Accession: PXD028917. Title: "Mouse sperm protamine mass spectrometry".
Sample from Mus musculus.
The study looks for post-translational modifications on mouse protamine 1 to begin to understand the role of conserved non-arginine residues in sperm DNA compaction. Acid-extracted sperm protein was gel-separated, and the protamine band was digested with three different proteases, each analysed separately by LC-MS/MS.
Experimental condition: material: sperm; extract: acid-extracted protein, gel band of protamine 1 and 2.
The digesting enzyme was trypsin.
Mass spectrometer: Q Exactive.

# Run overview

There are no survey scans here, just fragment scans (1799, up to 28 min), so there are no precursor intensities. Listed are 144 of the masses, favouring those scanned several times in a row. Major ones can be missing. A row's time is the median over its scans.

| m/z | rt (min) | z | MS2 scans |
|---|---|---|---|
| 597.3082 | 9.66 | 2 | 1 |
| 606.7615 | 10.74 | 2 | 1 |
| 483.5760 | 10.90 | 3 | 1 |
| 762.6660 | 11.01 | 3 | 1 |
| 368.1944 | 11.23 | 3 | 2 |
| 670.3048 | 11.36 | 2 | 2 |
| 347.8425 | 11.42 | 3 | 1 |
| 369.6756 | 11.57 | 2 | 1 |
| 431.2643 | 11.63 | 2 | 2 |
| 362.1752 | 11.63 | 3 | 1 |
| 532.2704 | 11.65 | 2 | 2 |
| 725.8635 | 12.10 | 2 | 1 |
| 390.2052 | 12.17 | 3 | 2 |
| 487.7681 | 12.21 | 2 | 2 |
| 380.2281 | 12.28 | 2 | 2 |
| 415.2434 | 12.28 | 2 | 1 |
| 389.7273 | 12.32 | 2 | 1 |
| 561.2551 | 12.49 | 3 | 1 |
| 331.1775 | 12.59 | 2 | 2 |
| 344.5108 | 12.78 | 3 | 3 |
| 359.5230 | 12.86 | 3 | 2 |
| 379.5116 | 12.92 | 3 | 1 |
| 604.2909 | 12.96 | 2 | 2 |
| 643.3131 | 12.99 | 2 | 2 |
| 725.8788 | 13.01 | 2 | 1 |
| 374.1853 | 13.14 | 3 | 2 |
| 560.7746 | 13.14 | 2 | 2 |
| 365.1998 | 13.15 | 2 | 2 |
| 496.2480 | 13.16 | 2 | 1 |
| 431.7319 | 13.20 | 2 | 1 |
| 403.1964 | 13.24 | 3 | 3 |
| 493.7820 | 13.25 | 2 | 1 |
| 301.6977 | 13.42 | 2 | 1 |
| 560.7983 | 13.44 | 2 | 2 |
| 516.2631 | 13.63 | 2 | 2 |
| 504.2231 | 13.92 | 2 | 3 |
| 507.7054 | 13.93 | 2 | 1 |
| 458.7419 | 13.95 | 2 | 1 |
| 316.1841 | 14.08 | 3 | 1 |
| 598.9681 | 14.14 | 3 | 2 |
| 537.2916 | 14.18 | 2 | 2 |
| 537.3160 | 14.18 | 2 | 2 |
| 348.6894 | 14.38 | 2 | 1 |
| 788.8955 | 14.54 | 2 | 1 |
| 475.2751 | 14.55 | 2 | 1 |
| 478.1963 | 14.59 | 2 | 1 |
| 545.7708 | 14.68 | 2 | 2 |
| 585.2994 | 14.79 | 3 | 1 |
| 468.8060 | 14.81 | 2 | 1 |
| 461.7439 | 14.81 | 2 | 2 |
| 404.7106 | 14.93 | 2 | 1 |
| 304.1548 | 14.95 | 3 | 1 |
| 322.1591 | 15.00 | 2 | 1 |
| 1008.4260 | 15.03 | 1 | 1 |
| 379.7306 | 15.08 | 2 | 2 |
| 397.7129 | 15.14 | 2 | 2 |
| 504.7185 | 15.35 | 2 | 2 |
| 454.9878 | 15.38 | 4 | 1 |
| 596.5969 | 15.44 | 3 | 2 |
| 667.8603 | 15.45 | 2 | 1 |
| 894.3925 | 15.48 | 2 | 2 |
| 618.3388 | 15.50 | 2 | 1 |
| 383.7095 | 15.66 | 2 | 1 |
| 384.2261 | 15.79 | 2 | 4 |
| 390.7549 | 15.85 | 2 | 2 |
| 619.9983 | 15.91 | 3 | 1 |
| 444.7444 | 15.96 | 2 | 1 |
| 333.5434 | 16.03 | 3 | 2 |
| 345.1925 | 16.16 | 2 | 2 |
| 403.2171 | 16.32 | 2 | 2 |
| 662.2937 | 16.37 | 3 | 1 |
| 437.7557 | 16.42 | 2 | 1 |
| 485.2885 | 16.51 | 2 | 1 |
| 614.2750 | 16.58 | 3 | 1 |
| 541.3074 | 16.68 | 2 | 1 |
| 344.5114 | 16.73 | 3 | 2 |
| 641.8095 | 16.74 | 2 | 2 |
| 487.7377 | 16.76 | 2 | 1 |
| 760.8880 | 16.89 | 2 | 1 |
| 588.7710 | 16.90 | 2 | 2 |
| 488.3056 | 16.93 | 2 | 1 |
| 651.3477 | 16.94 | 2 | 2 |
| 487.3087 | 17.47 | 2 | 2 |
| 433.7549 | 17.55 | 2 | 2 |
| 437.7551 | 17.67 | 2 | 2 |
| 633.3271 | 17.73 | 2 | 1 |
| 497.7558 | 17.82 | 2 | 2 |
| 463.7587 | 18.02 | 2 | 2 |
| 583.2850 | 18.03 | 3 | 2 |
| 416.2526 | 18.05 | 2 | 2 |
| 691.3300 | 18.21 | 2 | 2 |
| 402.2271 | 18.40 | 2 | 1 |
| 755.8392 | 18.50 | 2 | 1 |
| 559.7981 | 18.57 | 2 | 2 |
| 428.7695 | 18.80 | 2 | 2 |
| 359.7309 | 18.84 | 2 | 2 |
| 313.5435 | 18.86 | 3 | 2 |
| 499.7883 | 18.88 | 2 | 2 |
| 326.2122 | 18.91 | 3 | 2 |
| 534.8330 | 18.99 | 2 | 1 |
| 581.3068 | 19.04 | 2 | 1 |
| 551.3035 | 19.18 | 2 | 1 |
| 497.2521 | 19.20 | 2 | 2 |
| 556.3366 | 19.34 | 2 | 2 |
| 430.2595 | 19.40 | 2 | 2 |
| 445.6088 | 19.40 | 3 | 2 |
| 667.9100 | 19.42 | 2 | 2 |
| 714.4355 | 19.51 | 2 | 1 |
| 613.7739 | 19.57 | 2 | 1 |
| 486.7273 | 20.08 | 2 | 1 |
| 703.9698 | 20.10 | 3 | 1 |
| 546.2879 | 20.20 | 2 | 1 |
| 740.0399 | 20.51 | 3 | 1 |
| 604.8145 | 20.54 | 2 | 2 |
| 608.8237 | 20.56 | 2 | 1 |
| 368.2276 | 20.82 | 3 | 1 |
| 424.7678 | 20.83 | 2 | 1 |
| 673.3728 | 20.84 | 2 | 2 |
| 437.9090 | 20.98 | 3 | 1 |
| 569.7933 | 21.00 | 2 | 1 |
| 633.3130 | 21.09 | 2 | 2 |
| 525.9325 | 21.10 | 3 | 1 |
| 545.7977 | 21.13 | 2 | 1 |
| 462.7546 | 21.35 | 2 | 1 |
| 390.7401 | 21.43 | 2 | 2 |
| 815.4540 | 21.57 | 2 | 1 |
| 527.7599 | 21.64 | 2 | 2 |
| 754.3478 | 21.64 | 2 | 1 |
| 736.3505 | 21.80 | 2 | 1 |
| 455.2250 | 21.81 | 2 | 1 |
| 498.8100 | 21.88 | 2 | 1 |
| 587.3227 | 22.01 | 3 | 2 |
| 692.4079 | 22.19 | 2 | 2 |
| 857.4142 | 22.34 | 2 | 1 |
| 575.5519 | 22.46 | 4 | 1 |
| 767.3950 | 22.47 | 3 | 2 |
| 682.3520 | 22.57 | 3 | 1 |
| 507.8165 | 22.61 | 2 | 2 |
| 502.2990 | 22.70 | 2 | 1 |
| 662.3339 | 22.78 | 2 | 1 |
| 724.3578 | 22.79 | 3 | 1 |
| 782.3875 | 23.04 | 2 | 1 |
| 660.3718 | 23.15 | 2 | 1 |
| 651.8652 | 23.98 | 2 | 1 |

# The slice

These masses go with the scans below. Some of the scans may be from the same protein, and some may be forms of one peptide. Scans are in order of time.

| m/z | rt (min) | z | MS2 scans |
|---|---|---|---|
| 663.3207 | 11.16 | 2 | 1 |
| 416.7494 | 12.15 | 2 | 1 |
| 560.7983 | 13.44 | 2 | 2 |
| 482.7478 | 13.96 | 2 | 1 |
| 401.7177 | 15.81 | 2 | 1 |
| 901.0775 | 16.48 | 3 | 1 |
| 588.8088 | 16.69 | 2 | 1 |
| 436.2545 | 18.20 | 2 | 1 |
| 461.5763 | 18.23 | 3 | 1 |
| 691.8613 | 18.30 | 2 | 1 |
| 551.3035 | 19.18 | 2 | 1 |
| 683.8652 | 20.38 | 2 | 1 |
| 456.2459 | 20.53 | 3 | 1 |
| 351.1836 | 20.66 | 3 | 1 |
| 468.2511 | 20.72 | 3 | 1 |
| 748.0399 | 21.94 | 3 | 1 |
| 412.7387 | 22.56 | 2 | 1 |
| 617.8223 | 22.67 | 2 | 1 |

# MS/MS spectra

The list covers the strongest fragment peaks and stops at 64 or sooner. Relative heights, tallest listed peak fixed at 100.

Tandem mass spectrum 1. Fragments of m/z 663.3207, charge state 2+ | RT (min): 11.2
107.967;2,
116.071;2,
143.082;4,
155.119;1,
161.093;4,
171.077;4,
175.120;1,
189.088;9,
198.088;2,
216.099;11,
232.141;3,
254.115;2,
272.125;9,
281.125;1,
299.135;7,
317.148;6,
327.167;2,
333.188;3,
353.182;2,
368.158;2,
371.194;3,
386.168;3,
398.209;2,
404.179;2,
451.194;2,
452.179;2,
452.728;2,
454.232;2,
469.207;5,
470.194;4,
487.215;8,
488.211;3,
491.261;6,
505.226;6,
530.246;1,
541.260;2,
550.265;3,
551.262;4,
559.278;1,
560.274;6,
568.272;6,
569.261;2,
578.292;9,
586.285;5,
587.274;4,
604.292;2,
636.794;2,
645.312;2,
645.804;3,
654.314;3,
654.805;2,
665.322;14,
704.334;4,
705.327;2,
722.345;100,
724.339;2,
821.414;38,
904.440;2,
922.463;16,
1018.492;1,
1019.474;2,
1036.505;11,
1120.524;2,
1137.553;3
Fragment annotation: 175.12 (y1 +R) | 232.14 (y2 +G) | 333.19 (y3 +T) | 491.26 (y5 +GT) | 578.29 (y6 +S) | 665.32 (y7 +S) | 722.35 (y8 +G) | 821.41 (y9 +V) | 922.46 (y10 +T) | 1036.51 (y11 +N) | 1137.55 (y12 +T) | 189.09 (b2 +ST) | 404.18 (b4 +TN) | 505.23 (b5 +T) | 604.29 (b6 +V) | 704.33 (y8-H2O) | 452.73 (y10-H2O++) | 1018.49 (y11-H2O) | 1019.47 (y11-NH3) | 1120.52 (y12-NH3) | 171.08 (b2-H2O) | 272.13 (b3-H2O) | 386.17 (b4-H2O) | 487.22 (b5-H2O) | 586.29 (b6-H2O) | 587.27 (b6-NH3) | 161.09 (a2) | 654.31 (p-H2O++) | 654.81 (p-NH3++) | 198.09 (int TN-H2O) | 216.10 (int TN) | 299.14 (int TTN-H2O) | 317.15 (int TTN)
Best candidate: STTNTVGSSGTTGR [0.99]
From: Protein MENT (Ment, Q569E4)

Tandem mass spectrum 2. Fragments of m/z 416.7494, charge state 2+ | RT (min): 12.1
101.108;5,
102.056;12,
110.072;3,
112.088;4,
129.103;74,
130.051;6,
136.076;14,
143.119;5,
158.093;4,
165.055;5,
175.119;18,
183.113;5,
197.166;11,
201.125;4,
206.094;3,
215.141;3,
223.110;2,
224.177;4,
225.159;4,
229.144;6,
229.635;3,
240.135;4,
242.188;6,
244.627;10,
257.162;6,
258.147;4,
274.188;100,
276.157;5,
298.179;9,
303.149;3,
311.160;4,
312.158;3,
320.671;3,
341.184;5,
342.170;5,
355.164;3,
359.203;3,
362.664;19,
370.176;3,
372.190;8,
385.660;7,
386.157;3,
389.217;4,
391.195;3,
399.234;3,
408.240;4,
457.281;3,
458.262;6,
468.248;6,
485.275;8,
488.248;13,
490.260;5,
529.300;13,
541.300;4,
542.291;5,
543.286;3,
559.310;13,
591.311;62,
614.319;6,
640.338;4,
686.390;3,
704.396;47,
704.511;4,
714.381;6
Fragment annotation: 175.12 (y1 +R) | 274.19 (y2 +V) | 389.22 (y3 +D) | 490.26 (y4 +T) | 591.31 (y5 +T) | 704.40 (y6 +L) | 242.19 (b2 +KL) | 559.31 (b5 +TTD) | 158.09 (y1-NH3) | 257.16 (y2-NH3) | 372.19 (y3-NH3) | 686.39 (y6-H2O) | 224.18 (b2-H2O) | 225.16 (b2-NH3) | 541.30 (b5-H2O) | 101.11 (a1) | 408.24 (p-NH3++) | 215.14 (int LT) | 112.09 (Imm-R-NH3)
Best candidate: KLTTDVR [0.99]
From: Protein MENT (Ment, Q569E4)

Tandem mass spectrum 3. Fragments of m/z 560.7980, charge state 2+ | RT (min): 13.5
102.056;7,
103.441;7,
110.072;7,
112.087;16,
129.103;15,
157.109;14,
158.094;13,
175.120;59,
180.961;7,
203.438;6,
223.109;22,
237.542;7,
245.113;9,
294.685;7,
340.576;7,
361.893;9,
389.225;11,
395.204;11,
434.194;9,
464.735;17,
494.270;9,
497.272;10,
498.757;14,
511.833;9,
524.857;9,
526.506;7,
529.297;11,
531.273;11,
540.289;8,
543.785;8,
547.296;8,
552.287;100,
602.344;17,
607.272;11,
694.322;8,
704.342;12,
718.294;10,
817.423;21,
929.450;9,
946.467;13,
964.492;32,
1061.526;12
Fragment annotation: 175.12 (y1 +R) | 704.34 (y6) | 964.49 (y8 +FL) | 602.34 (b5) | 817.42 (b7 +SQ) | 946.47 (b8 +E) | 157.11 (y1-H2O) | 158.09 (y1-NH3) | 929.45 (b8-NH3) | 464.74 (b8-H2O++) | 552.29 (p-NH3++) | 102.06 (Imm-E) | 112.09 (Imm-R-NH3)
Best candidate: RFLANSQER [0.99]
From: Protein MENT (Ment, Q569E4)

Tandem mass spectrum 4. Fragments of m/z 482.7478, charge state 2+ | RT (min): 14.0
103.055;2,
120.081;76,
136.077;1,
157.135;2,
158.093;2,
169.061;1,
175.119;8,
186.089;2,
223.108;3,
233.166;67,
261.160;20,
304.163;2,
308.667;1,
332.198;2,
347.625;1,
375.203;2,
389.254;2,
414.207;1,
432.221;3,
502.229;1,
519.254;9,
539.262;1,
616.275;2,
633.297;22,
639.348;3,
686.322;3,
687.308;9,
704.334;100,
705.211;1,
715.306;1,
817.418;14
Fragment annotation: 175.12 (y1 +R) | 304.16 (y2 +E) | 432.22 (y3 +Q) | 519.25 (y4 +S) | 633.30 (y5 +N) | 704.33 (y6 +A) | 817.42 (y7 +L) | 261.16 (b2 +FL) | 332.20 (b3 +A) | 158.09 (y1-NH3) | 414.21 (y3-H2O) | 502.23 (y4-NH3) | 616.28 (y5-NH3) | 686.32 (y6-H2O) | 687.31 (y6-NH3) | 233.17 (a2) | 186.09 (int AN) | 120.08 (Imm-F)
Best candidate: FLANSQER [0.99]
From: Protein MENT (Ment, Q569E4)

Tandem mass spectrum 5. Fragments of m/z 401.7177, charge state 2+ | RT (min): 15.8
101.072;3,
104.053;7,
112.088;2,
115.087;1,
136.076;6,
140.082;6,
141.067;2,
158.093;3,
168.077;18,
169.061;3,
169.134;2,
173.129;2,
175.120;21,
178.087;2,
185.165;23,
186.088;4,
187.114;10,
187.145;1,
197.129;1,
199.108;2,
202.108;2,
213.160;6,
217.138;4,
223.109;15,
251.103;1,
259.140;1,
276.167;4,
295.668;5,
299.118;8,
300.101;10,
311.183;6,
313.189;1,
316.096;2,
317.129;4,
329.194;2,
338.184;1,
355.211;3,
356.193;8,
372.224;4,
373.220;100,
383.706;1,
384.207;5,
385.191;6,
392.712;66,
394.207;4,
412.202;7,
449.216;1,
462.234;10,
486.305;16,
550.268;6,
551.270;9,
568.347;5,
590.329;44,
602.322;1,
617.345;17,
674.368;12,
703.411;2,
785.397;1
Fragment annotation: 175.12 (y1 +R) | 276.17 (y2 +T) | 373.22 (y3 +P) | 486.31 (y4 +I) | 617.35 (y5 +M) | 674.37 (y6 +G) | 186.09 (b2 +QG) | 317.13 (b3 +M) | 259.14 (y2-NH3) | 355.21 (y3-H2O) | 356.19 (y3-NH3) | 168.08 (b2-H2O) | 169.06 (b2-NH3) | 299.12 (b3-H2O) | 300.10 (b3-NH3) | 412.20 (b4-H2O) | 101.07 (a1) | 158.09 (a2) | 392.71 (p-H2O++) | 199.11 (int PT) | 104.05 (Imm-M) | 112.09 (Imm-R-NH3)
Best candidate: QGMIPTR [0.99]
From: Sperm-associated microtubule inner protein 10 (Spmip10, Q9D9I1)

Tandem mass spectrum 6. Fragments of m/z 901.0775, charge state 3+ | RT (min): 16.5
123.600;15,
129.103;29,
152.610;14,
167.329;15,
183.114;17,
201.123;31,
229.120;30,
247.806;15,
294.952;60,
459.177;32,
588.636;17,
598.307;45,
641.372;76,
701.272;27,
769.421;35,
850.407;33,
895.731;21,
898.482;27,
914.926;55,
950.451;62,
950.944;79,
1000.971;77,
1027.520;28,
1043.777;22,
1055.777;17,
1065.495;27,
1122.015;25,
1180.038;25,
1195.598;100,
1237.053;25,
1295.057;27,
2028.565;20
Fragment annotation: 641.37 (y5) | 769.42 (y6 +Q) | 898.48 (y7 +E) | 1027.52 (y8 +E) | 1195.60 (y10 +PA) | 598.31 (y10++) | 850.41 (y14++) | 914.93 (y15++ +E) | 950.45 (y16++ +A) | 1000.97 (y17++ +T) | 1122.02 (y19++ +NQ) | 1237.05 (y21++ +DD) | 229.12 (b2 +LD) | 459.18 (b4 +DD) | 701.27 (b6 +NQ) | 201.12 (a2)
Best candidate: LDDDNQTAEN[Deamidated]TC[Carbamidomethyl]KPAEEQPQQLR [0.95]
From: Sperm-associated microtubule inner protein 10 (Spmip10, Q9D9I1)

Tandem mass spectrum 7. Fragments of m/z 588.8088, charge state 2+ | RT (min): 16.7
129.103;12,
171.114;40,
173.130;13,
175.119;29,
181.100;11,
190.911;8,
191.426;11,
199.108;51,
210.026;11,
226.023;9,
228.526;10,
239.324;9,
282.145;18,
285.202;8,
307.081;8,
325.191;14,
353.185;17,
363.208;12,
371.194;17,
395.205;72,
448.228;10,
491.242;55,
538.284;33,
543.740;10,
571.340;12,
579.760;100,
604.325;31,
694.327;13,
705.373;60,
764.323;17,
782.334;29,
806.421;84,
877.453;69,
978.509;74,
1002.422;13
Fragment annotation: 175.12 (y1 +R) | 491.24 (y4 +GMQ) | 604.33 (y5 +I) | 705.37 (y6 +T) | 806.42 (y7 +T) | 877.45 (y8 +A) | 978.51 (y9 +T) | 538.28 (y10++ +P) | 199.11 (b2 +TP) | 371.19 (b4 +TA) | 395.21 (y7-NH3++) | 181.10 (b2-H2O) | 282.15 (b3-H2O) | 171.11 (a2)
Best candidate: TPTATTIGMQR [0.99]
From: Protein MENT (Ment, Q569E4)

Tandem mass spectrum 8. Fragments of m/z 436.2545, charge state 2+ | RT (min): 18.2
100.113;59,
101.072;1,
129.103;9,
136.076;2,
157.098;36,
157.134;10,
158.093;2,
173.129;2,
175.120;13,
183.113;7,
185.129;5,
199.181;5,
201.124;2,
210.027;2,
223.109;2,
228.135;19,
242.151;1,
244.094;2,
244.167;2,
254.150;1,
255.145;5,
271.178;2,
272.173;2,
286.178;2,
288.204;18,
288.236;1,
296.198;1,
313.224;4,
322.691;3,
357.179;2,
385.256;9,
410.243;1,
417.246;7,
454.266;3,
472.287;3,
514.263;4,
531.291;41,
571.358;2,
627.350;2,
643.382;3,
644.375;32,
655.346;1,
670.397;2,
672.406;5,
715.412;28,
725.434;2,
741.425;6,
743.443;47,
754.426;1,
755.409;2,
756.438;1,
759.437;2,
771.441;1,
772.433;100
Fragment annotation: 175.12 (y1 +R) | 288.20 (y2 +L) | 417.25 (y3 +E) | 531.29 (y4 +N) | 644.38 (y5 +L) | 322.69 (y5++) | 715.41 (y6 +A) | 772.43 (y7 +G) | 157.10 (b2 +VG) | 228.14 (b3 +A) | 158.09 (y1-NH3) | 271.18 (y2-NH3) | 514.26 (y4-NH3) | 627.35 (y5-NH3) | 754.43 (y7-H2O) | 755.41 (y7-NH3) | 129.10 (a2) | 157.13 (int AL-CO) | 185.13 (int AL) | 242.15 (int GAL) | 244.09 (int NE) | 357.18 (int LNE)
Best candidate: VGALNELR [0.99]
From: Protein MENT (Ment, Q569E4)

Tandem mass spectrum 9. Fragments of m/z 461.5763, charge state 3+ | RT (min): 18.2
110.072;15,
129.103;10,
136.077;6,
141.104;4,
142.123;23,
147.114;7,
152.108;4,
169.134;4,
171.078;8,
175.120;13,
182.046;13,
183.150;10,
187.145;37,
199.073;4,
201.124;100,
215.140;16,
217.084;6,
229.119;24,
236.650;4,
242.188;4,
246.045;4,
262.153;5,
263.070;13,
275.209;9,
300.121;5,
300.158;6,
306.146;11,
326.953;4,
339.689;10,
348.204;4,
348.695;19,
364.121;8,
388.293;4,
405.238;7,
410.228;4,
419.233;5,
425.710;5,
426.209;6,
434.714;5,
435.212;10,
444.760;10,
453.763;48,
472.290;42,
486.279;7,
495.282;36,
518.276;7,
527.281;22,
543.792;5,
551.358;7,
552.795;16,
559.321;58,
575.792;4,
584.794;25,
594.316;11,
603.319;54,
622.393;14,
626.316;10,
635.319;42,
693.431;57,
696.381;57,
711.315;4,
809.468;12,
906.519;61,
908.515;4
Fragment annotation: 175.12 (y1 +R) | 262.15 (y2 +S) | 472.29 (y4 +PL) | 236.65 (y4++) | 559.32 (y5 +S) | 696.38 (y6 +H) | 348.70 (y6++) | 809.47 (y7 +L) | 405.24 (y7++) | 906.52 (y8 +P) | 453.76 (y8++) | 527.28 (y9++ +M[Oxidation]) | 584.79 (y10++ +D) | 635.32 (y11++ +T) | 215.14 (b2 +IT) | 339.69 (y6-H2O++) | 444.76 (y8-H2O++) | 495.28 (y9-CH4SO++) | 518.28 (y9-H2O++) | 552.80 (y10-CH4SO++) | 575.79 (y10-H2O++) | 603.32 (y11-CH4SO++) | 626.32 (y11-H2O++) | 187.15 (a2) | 199.07 (int TD-H2O) | 201.12 (int LS) | 217.08 (int TD) | 263.07 (int DM[Oxidation]) | 348.20 (int PLH) | 364.12 (int TDM[Oxidation]) | 110.07 (Imm-H)
Best candidate: ITDM[Oxidation]PLHSPLSR [0.99]
From: Sperm-associated microtubule inner protein 10 (Spmip10, Q9D9I1)

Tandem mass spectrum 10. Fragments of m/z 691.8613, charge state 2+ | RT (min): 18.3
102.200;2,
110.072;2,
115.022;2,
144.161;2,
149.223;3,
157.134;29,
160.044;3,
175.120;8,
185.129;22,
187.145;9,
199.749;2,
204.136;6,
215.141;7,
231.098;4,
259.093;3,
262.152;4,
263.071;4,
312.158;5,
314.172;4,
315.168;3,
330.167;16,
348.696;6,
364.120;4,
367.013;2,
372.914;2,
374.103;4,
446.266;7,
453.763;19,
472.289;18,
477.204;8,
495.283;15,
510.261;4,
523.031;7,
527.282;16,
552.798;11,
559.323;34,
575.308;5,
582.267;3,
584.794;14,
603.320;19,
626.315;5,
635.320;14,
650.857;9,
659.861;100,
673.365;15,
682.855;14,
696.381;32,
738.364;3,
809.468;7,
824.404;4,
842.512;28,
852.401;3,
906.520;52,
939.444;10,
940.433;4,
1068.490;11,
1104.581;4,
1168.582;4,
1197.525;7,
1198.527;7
Same neutral mass as scan 9, at another charge and at about the same time. Shared peaks include scan 9's y6, y6++, y7, y8, y8++, y9++, y10++ and y11++.
Fragment annotation: 175.12 (y1 +R) | 262.15 (y2 +S) | 472.29 (y4 +PL) | 559.32 (y5 +S) | 696.38 (y6 +H) | 348.70 (y6++) | 809.47 (y7 +L) | 906.52 (y8 +P) | 453.76 (y8++) | 527.28 (y9++ +M[Oxidation]) | 1168.58 (y10 +D) | 584.79 (y10++) | 635.32 (y11++ +T) | 215.14 (b2 +IT) | 330.17 (b3 +D) | 477.20 (b4 +M[Oxidation]) | 824.40 (b7 +PLH) | 495.28 (y9-CH4SO++) | 1104.58 (y10-CH4SO) | 552.80 (y10-CH4SO++) | 603.32 (y11-CH4SO++) | 626.32 (y11-H2O++) | 312.16 (b3-H2O) | 510.26 (b5-CH4SO) | 187.15 (a2) | 659.86 (p-CH4SO++) | 682.86 (p-H2O++) | 263.07 (int DM[Oxidation]) | 364.12 (int TDM[Oxidation]) | 110.07 (Imm-H)
Best candidate: ITDM[Oxidation]PLHSPLSR [0.99]
From: Sperm-associated microtubule inner protein 10 (Spmip10, Q9D9I1)

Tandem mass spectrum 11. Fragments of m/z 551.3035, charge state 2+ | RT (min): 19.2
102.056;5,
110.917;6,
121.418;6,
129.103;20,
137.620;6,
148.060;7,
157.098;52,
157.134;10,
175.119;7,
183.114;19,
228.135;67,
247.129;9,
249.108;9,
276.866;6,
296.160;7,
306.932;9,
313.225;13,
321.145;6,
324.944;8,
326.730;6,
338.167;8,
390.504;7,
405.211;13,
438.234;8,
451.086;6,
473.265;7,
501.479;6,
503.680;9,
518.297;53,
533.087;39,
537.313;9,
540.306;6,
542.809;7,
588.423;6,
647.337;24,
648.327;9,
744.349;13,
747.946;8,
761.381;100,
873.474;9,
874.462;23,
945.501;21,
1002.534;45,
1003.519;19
Relative to scan 8, this peptide measures about 230.10 Da heavier. Recurring here: that scan's b2 and b3. Moved by the same mass: scan 8's y1 to 405.21 (y3 here), y2 to 518.30 (y4 here), y3 to 647.34 (y5 here), y4 to 761.38 (y6 here), y5 to 874.46 (y7 here).
Fragment annotation: 148.06 (y1 +E) | 249.11 (y2 +T) | 405.21 (y3 +R) | 518.30 (y4 +L) | 647.34 (y5 +E) | 761.38 (y6 +N) | 874.46 (y7 +L) | 945.50 (y8 +A) | 1002.53 (y9 +G) | 157.10 (b2 +VG) | 228.14 (b3 +A) | 744.35 (y6-NH3) | 438.23 (b5-NH3) | 129.10 (a2) | 102.06 (Imm-E)
Best candidate: VGALNELRTE [0.99]
From: Protein MENT (Ment, Q569E4)

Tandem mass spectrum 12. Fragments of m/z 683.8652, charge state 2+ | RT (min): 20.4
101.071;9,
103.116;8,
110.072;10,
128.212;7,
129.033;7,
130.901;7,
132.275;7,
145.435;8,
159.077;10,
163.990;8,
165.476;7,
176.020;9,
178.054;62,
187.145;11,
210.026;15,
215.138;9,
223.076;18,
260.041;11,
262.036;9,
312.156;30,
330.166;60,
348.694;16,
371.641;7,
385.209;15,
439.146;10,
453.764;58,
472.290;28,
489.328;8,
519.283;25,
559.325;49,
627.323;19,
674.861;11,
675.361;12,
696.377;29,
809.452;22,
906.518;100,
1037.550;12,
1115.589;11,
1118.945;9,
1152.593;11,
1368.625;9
Compared with scan 9, the neutral mass is about 15.99 Da lighter. Recurring here: that scan's b2, y4, y5, y6, y6++, y7, y8 and y8++. Shifted by that mass, divided by the ion's charge: that scan's y9++ to 519.28, y11++ to 627.32.
Fragment annotation: 472.29 (y4) | 559.33 (y5 +S) | 696.38 (y6 +H) | 348.69 (y6++) | 809.45 (y7 +L) | 906.52 (y8 +P) | 453.76 (y8++) | 1037.55 (y9 +M) | 519.28 (y9++) | 1152.59 (y10 +D) | 627.32 (y11++ +T) | 215.14 (b2 +IT) | 330.17 (b3 +D) | 312.16 (b3-H2O) | 187.15 (a2) | 674.86 (p-H2O++) | 675.36 (p-NH3++) | 385.21 (int SPLS) | 110.07 (Imm-H)
Best candidate: ITDMPLHSPLSR [0.99]
From: Sperm-associated microtubule inner protein 10 (Spmip10, Q9D9I1)

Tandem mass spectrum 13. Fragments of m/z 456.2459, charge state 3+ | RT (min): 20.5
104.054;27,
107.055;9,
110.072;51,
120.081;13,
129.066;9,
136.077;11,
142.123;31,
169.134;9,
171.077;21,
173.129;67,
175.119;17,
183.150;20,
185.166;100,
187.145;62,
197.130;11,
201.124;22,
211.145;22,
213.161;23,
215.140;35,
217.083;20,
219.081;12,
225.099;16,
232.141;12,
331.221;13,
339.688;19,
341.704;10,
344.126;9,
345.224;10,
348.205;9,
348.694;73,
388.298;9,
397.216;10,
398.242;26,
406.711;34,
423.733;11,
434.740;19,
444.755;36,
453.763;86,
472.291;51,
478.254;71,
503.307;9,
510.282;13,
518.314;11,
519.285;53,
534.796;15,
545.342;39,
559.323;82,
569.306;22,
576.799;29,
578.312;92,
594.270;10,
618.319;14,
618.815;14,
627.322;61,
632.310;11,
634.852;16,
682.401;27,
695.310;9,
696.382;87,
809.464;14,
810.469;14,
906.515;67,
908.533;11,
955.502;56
Same neutral mass as scan 12, in a different charge state and at about the same time. Recurring here: scan 12's y5, y6, y6++, y7, y8, y8++, y9++ and y11++.
Fragment annotation: 175.12 (y1 +R) | 472.29 (y4 +PLS) | 559.32 (y5 +S) | 696.38 (y6 +H) | 348.69 (y6++) | 809.46 (y7 +L) | 906.52 (y8 +P) | 453.76 (y8++) | 519.29 (y9++ +M) | 576.80 (y10++ +D) | 627.32 (y11++ +T) | 215.14 (b2 +IT) | 339.69 (y6-H2O++) | 444.76 (y8-H2O++) | 510.28 (y9-H2O++) | 618.32 (y11-H2O++) | 618.82 (y11-NH3++) | 197.13 (b2-H2O) | 187.15 (a2) | 173.13 (int LS-CO) | 183.15 (int PL-CO) | 201.12 (int LS) | 211.15 (int PL) | 217.08 (int TD) | 225.10 (int HS) | 348.21 (int PLH) | 104.05 (Imm-M) | 110.07 (Imm-H) | 810.47 (y7 isotope)
Best candidate: ITDMPLHSPLSR [0.99]
From: Sperm-associated microtubule inner protein 10 (Spmip10, Q9D9I1)

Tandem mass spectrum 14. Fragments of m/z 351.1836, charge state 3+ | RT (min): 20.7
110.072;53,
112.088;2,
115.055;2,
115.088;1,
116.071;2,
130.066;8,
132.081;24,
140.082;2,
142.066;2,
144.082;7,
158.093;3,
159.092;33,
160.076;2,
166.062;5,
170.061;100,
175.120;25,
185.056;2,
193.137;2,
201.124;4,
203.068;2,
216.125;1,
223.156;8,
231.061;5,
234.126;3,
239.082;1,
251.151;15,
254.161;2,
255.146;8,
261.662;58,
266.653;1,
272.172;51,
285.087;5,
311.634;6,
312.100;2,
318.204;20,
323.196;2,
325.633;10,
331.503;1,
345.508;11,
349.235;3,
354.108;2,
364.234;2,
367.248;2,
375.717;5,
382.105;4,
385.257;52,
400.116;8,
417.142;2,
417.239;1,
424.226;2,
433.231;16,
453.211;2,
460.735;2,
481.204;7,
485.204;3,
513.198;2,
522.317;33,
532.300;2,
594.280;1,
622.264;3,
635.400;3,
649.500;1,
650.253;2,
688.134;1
Fragment annotation: 175.12 (y1 +R) | 272.17 (y2 +P) | 385.26 (y3 +L) | 522.32 (y4 +H) | 261.66 (y4++) | 635.40 (y5 +I) | 318.20 (y5++) | 375.72 (y6++ +D) | 433.23 (y7++ +D) | 417.14 (b3 +WDD) | 158.09 (y1-NH3) | 254.16 (y2-H2O) | 255.15 (y2-NH3) | 367.25 (y3-H2O) | 424.23 (y7-H2O++) | 345.51 (p-NH3+++) | 203.07 (int DD-CO) | 223.16 (int IH-CO) | 231.06 (int DD) | 251.15 (int IH) | 364.23 (int IHL) | 481.20 (int DDIH) | 110.07 (Imm-H) | 112.09 (Imm-R-NH3) | 159.09 (Imm-W)
Best candidate: WDDIHLPR [0.99]
From: Sperm-associated microtubule inner protein 10 (Spmip10, Q9D9I1)

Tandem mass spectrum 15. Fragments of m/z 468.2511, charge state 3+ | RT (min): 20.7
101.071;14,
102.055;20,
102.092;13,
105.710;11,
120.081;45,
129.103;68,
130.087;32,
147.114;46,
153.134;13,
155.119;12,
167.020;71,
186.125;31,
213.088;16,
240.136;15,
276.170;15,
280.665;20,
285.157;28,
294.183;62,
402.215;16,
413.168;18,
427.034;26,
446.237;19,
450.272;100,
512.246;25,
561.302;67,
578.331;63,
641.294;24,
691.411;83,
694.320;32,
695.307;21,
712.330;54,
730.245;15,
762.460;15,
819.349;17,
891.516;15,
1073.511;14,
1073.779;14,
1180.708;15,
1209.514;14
Fragment annotation: 147.11 (y1 +K) | 294.18 (y2 +F) | 450.27 (y4 +GV) | 578.33 (y5 +Q) | 691.41 (y6 +L) | 762.46 (y7 +A) | 186.13 (b2 +GK) | 512.25 (b5 +NPD) | 641.29 (b6 +E) | 712.33 (b7 +A) | 129.10 (y1-H2O) | 130.09 (y1-NH3) | 276.17 (y2-H2O) | 561.30 (y5-NH3) | 694.32 (b7-H2O) | 695.31 (b7-NH3) | 213.09 (int PD) | 285.16 (int QGV) | 413.17 (int PDEA) | 101.07 (Imm-Q) | 102.06 (Imm-E) | 120.08 (Imm-F)
Best candidate: GKNPDEALQGVFK [0.99]
From: Tubulin polymerization-promoting protein family member 2 (Tppp2, Q0P5Y3)

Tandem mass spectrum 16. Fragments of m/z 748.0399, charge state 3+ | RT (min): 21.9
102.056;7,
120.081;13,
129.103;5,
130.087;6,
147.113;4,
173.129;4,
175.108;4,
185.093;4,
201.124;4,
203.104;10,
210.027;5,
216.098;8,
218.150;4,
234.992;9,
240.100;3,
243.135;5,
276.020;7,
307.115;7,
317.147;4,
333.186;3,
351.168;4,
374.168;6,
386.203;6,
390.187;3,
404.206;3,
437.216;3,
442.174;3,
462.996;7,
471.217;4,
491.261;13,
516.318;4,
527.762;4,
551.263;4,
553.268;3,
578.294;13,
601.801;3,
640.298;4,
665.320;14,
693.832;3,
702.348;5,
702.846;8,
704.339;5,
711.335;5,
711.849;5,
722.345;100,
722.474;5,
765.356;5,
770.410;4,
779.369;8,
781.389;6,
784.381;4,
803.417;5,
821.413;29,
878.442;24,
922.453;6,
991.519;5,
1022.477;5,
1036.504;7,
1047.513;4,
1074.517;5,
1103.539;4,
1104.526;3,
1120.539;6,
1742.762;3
Against scan 1, the neutral mass is about 916.47 Da heavier. Recurring here: scan 1's y3, y5, y6, y7, y8, y9, y10 and y11.
Fragment annotation: 333.19 (y3 +TGR) | 491.26 (y5 +GT) | 578.29 (y6 +S) | 665.32 (y7 +S) | 722.35 (y8 +G) | 821.41 (y9 +V) | 922.45 (y10 +T) | 1036.50 (y11 +N) | 203.10 (b2 +TT) | 317.15 (b3 +N) | 374.17 (b4 +G) | 471.22 (b5 +P) | 770.41 (b8 +VSL) | 704.34 (y8-H2O) | 1120.54 (y12-NH3) | 784.38 (y16-H2O++) | 185.09 (b2-H2O) | 553.27 (b6-NH3) | 640.30 (b7-NH3) | 175.11 (a2) | 173.13 (int SL-CO) | 201.12 (int SL) | 216.10 (int TN) | 120.08 (Imm-F)
Best candidate: TTNGPVSLFSTTNTVGSSGTTGR [0.99]
From: Protein MENT (Ment, Q569E4)

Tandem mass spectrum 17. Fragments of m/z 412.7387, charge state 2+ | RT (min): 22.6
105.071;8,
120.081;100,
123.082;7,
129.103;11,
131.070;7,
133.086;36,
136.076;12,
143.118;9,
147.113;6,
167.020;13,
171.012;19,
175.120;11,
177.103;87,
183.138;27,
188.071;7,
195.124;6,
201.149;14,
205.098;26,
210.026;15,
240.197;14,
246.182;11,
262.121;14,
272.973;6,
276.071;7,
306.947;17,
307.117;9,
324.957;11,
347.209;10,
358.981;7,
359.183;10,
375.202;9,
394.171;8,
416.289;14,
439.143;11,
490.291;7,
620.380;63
Fragment annotation: 147.11 (y1 +K) | 246.18 (y2 +V) | 416.29 (y4 +GL) | 620.38 (y6 +GF) | 205.10 (b2 +GF) | 262.12 (b3 +G) | 129.10 (y1-H2O) | 177.10 (a2) | 375.20 (int GFGL) | 120.08 (Imm-F)
Best candidate: GFGFGLVK [0.75]
From: Non-selective voltage-gated ion channel VDAC2 (Vdac2, Q60930), if the peptide is right

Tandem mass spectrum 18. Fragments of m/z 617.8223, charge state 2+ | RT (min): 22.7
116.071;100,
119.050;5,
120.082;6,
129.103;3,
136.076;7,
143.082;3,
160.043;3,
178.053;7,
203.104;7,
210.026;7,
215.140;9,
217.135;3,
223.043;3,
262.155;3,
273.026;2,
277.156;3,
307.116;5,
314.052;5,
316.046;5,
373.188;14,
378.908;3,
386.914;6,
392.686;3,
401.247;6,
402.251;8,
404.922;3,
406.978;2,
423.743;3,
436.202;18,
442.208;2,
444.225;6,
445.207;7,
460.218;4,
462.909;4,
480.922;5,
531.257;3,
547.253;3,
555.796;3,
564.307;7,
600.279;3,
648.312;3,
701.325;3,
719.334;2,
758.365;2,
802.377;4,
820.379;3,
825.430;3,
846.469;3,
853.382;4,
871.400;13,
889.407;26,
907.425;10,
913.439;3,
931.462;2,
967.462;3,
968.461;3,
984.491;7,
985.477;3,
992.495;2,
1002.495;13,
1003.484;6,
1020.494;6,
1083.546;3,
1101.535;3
Fragment annotation: 116.07 (y1 +P) | 215.14 (y2 +V) | 444.23 (b4) | 531.26 (b5 +S) | 719.33 (b7 +ST) | 820.38 (b8 +T) | 907.43 (b9 +S) | 1020.49 (b10 +L) | 600.28 (b6-H2O) | 701.33 (b7-H2O) | 802.38 (b8-H2O) | 889.41 (b9-H2O) | 1002.50 (b10-H2O) | 1003.48 (b10-NH3) | 203.10 (int TT) | 373.19 (int PFQ) | 460.22 (int PFQS) | 547.25 (int PFQSS) | 120.08 (Imm-F)
Best candidate: APFQSSTTSLVP [0.99]
From: Protein MENT (Ment, Q569E4)

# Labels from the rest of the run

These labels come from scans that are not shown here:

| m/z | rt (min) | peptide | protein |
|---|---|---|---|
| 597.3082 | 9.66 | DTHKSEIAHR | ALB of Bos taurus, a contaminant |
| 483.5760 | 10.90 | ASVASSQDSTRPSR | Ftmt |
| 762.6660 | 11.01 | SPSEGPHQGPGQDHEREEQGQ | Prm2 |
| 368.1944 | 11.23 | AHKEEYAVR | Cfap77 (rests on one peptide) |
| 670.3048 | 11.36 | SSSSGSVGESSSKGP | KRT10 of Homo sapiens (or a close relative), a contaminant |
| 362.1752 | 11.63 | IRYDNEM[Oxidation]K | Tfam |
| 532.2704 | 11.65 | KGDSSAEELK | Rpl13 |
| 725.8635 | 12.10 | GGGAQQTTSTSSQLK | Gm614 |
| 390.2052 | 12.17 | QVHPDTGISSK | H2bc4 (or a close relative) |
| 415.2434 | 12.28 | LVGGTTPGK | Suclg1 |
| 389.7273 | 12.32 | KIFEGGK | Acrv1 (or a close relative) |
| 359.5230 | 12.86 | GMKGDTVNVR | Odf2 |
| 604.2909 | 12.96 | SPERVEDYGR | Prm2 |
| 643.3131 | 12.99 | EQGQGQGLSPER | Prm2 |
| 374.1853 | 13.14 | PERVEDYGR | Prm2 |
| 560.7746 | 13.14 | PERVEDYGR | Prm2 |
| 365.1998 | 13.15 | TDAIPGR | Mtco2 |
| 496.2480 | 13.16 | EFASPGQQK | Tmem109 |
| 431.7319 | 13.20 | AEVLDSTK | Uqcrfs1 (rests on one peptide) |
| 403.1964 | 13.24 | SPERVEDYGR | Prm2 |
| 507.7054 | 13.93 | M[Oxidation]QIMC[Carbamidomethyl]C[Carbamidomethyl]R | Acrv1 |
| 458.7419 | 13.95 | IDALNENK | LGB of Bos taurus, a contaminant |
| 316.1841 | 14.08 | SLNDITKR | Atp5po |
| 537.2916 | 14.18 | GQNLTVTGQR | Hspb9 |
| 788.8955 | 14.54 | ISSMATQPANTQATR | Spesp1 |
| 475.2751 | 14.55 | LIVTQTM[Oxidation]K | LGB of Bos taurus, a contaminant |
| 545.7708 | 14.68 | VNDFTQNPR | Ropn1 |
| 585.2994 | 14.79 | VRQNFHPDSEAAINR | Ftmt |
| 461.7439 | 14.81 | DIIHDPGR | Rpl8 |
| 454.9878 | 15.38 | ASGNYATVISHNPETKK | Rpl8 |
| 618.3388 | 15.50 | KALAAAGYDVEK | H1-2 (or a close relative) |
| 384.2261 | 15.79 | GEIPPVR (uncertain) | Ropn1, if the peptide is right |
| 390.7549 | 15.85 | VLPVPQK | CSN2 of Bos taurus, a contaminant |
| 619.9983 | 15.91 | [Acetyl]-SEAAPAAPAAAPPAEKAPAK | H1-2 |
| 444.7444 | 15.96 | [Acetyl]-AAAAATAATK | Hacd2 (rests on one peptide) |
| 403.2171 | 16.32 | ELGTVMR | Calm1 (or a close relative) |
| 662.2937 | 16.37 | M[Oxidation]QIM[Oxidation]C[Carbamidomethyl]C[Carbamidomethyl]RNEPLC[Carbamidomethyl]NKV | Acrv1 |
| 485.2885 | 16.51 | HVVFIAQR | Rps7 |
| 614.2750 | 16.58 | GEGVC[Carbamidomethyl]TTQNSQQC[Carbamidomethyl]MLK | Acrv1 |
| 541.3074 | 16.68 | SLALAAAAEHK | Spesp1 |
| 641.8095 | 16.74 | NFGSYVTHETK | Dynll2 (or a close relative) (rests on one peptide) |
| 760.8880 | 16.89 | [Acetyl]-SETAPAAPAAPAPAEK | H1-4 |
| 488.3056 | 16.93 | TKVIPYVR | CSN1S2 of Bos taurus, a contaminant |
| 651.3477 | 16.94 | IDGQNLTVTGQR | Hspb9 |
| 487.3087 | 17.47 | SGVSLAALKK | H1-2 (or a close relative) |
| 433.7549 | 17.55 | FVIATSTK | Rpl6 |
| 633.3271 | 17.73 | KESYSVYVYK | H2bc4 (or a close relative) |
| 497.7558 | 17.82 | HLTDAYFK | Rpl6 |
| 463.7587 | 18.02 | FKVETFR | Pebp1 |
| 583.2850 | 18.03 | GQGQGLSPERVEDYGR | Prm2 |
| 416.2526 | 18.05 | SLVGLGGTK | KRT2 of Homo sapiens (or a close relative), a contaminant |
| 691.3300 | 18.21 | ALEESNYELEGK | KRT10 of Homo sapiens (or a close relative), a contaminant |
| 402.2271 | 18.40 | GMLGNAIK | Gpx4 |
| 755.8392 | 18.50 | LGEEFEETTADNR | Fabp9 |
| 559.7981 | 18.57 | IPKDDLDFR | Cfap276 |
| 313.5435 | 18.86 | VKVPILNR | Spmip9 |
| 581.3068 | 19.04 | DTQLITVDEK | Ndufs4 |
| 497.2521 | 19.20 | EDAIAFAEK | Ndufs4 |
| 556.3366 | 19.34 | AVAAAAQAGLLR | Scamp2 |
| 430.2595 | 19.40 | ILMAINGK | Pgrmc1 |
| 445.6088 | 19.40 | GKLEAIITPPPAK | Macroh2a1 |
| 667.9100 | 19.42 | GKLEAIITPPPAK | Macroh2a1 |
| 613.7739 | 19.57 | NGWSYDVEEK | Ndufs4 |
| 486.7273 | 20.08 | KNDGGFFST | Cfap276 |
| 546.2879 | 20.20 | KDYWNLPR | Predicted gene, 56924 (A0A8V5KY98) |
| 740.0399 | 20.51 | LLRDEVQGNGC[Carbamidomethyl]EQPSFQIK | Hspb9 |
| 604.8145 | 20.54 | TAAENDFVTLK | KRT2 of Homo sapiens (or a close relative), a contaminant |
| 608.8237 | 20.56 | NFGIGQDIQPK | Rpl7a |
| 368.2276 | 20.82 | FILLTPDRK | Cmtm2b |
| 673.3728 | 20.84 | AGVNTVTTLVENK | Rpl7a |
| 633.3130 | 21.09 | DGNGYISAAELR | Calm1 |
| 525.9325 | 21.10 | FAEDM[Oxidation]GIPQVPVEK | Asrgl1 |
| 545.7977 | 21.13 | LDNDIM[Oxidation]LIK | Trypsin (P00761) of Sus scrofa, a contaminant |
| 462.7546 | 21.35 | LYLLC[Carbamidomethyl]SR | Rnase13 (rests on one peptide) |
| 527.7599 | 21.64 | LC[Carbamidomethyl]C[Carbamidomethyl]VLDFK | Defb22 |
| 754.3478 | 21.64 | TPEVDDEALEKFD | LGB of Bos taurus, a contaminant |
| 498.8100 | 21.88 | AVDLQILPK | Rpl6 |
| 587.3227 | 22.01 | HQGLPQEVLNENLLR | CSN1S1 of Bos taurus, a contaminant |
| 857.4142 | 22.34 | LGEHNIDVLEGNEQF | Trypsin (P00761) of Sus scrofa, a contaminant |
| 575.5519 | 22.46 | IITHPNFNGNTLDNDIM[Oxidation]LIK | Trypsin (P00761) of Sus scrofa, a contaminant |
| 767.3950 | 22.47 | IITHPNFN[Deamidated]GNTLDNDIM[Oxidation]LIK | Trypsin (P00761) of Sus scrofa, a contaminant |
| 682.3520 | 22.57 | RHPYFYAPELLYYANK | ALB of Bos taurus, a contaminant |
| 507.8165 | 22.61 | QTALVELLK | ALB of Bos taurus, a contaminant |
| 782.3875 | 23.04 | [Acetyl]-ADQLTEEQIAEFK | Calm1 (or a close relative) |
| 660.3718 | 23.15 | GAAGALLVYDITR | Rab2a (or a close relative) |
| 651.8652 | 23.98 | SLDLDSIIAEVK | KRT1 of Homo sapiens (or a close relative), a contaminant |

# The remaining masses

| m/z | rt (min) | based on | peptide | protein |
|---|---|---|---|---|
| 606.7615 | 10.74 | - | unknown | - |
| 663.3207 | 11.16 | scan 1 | STTNTVGSSGTTGR | Ment |
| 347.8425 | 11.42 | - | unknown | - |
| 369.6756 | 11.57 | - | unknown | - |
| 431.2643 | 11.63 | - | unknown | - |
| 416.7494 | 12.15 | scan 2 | KLTTDVR | Ment |
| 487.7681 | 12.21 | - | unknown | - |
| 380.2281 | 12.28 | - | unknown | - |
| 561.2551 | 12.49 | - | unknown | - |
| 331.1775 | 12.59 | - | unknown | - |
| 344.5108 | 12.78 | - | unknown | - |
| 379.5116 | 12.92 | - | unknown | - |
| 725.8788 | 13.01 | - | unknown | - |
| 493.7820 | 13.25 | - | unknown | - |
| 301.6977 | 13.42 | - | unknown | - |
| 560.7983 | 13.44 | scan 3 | RFLANSQER | Ment |
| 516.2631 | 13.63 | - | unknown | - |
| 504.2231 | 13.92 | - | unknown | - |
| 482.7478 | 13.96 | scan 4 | FLANSQER | Ment |
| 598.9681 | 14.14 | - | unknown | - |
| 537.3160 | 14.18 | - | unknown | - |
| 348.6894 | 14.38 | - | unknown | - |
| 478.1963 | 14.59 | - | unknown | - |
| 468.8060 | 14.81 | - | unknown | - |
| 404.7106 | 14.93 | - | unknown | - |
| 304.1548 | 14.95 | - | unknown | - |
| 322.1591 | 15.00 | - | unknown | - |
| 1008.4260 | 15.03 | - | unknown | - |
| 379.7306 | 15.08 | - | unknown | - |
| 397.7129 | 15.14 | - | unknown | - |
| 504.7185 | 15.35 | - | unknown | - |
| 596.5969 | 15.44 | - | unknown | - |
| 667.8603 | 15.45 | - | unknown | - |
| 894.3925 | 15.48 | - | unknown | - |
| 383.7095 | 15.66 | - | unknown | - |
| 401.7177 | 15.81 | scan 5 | QGMIPTR | Spmip10 |
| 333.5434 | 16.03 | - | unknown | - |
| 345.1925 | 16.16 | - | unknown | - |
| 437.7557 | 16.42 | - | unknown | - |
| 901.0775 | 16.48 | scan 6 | LDDDNQTAEN[Deamidated]TC[Carbamidomethyl]KPAEEQPQQLR | Spmip10 |
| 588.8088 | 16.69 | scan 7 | TPTATTIGMQR | Ment |
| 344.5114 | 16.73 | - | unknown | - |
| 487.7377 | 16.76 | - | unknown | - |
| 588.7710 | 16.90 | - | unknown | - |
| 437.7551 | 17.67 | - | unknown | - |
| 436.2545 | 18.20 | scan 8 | VGALNELR | Ment |
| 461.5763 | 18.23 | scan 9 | ITDM[Oxidation]PLHSPLSR | Spmip10 |
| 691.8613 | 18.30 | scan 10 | ITDM[Oxidation]PLHSPLSR | Spmip10 |
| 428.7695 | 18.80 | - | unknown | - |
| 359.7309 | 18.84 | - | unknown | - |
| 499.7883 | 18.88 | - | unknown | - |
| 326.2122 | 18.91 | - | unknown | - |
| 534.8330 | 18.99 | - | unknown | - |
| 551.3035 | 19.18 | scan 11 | VGALNELRTE | Ment |
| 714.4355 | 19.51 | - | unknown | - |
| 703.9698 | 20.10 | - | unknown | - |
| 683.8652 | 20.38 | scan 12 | ITDMPLHSPLSR | Spmip10 |
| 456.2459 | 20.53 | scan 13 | ITDMPLHSPLSR | Spmip10 |
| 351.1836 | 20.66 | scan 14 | WDDIHLPR | Spmip10 |
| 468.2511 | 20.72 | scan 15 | GKNPDEALQGVFK | Tppp2 |
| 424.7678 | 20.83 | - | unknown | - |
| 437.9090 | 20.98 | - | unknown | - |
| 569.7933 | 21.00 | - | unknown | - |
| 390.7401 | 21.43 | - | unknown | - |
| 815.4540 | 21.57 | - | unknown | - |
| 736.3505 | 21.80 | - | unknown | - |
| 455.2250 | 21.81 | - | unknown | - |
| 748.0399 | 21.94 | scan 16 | TTNGPVSLFSTTNTVGSSGTTGR | Ment |
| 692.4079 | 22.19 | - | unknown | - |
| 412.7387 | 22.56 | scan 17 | GFGFGLVK (uncertain) | Vdac2, if the peptide is right |
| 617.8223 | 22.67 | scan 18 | APFQSSTTSLVP | Ment |
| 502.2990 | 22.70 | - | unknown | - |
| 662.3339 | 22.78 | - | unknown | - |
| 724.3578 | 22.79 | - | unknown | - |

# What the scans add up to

- Scans 1, 2, 3, 4, 7, 8, 11, 16 and 18: 9 peptides of Protein MENT (Ment, Q569E4). These scans cover residues 29-39, 125-155, 158-164, 244-253 and 287-298 of its 350 residues.
- Scans 5, 6, 9, 10, 12, 13 and 14: 4 peptides of Sperm-associated microtubule inner protein 10 (Spmip10, Q9D9I1). These scans cover residues 14-44, 49-55 and 115-126 of its 141 residues.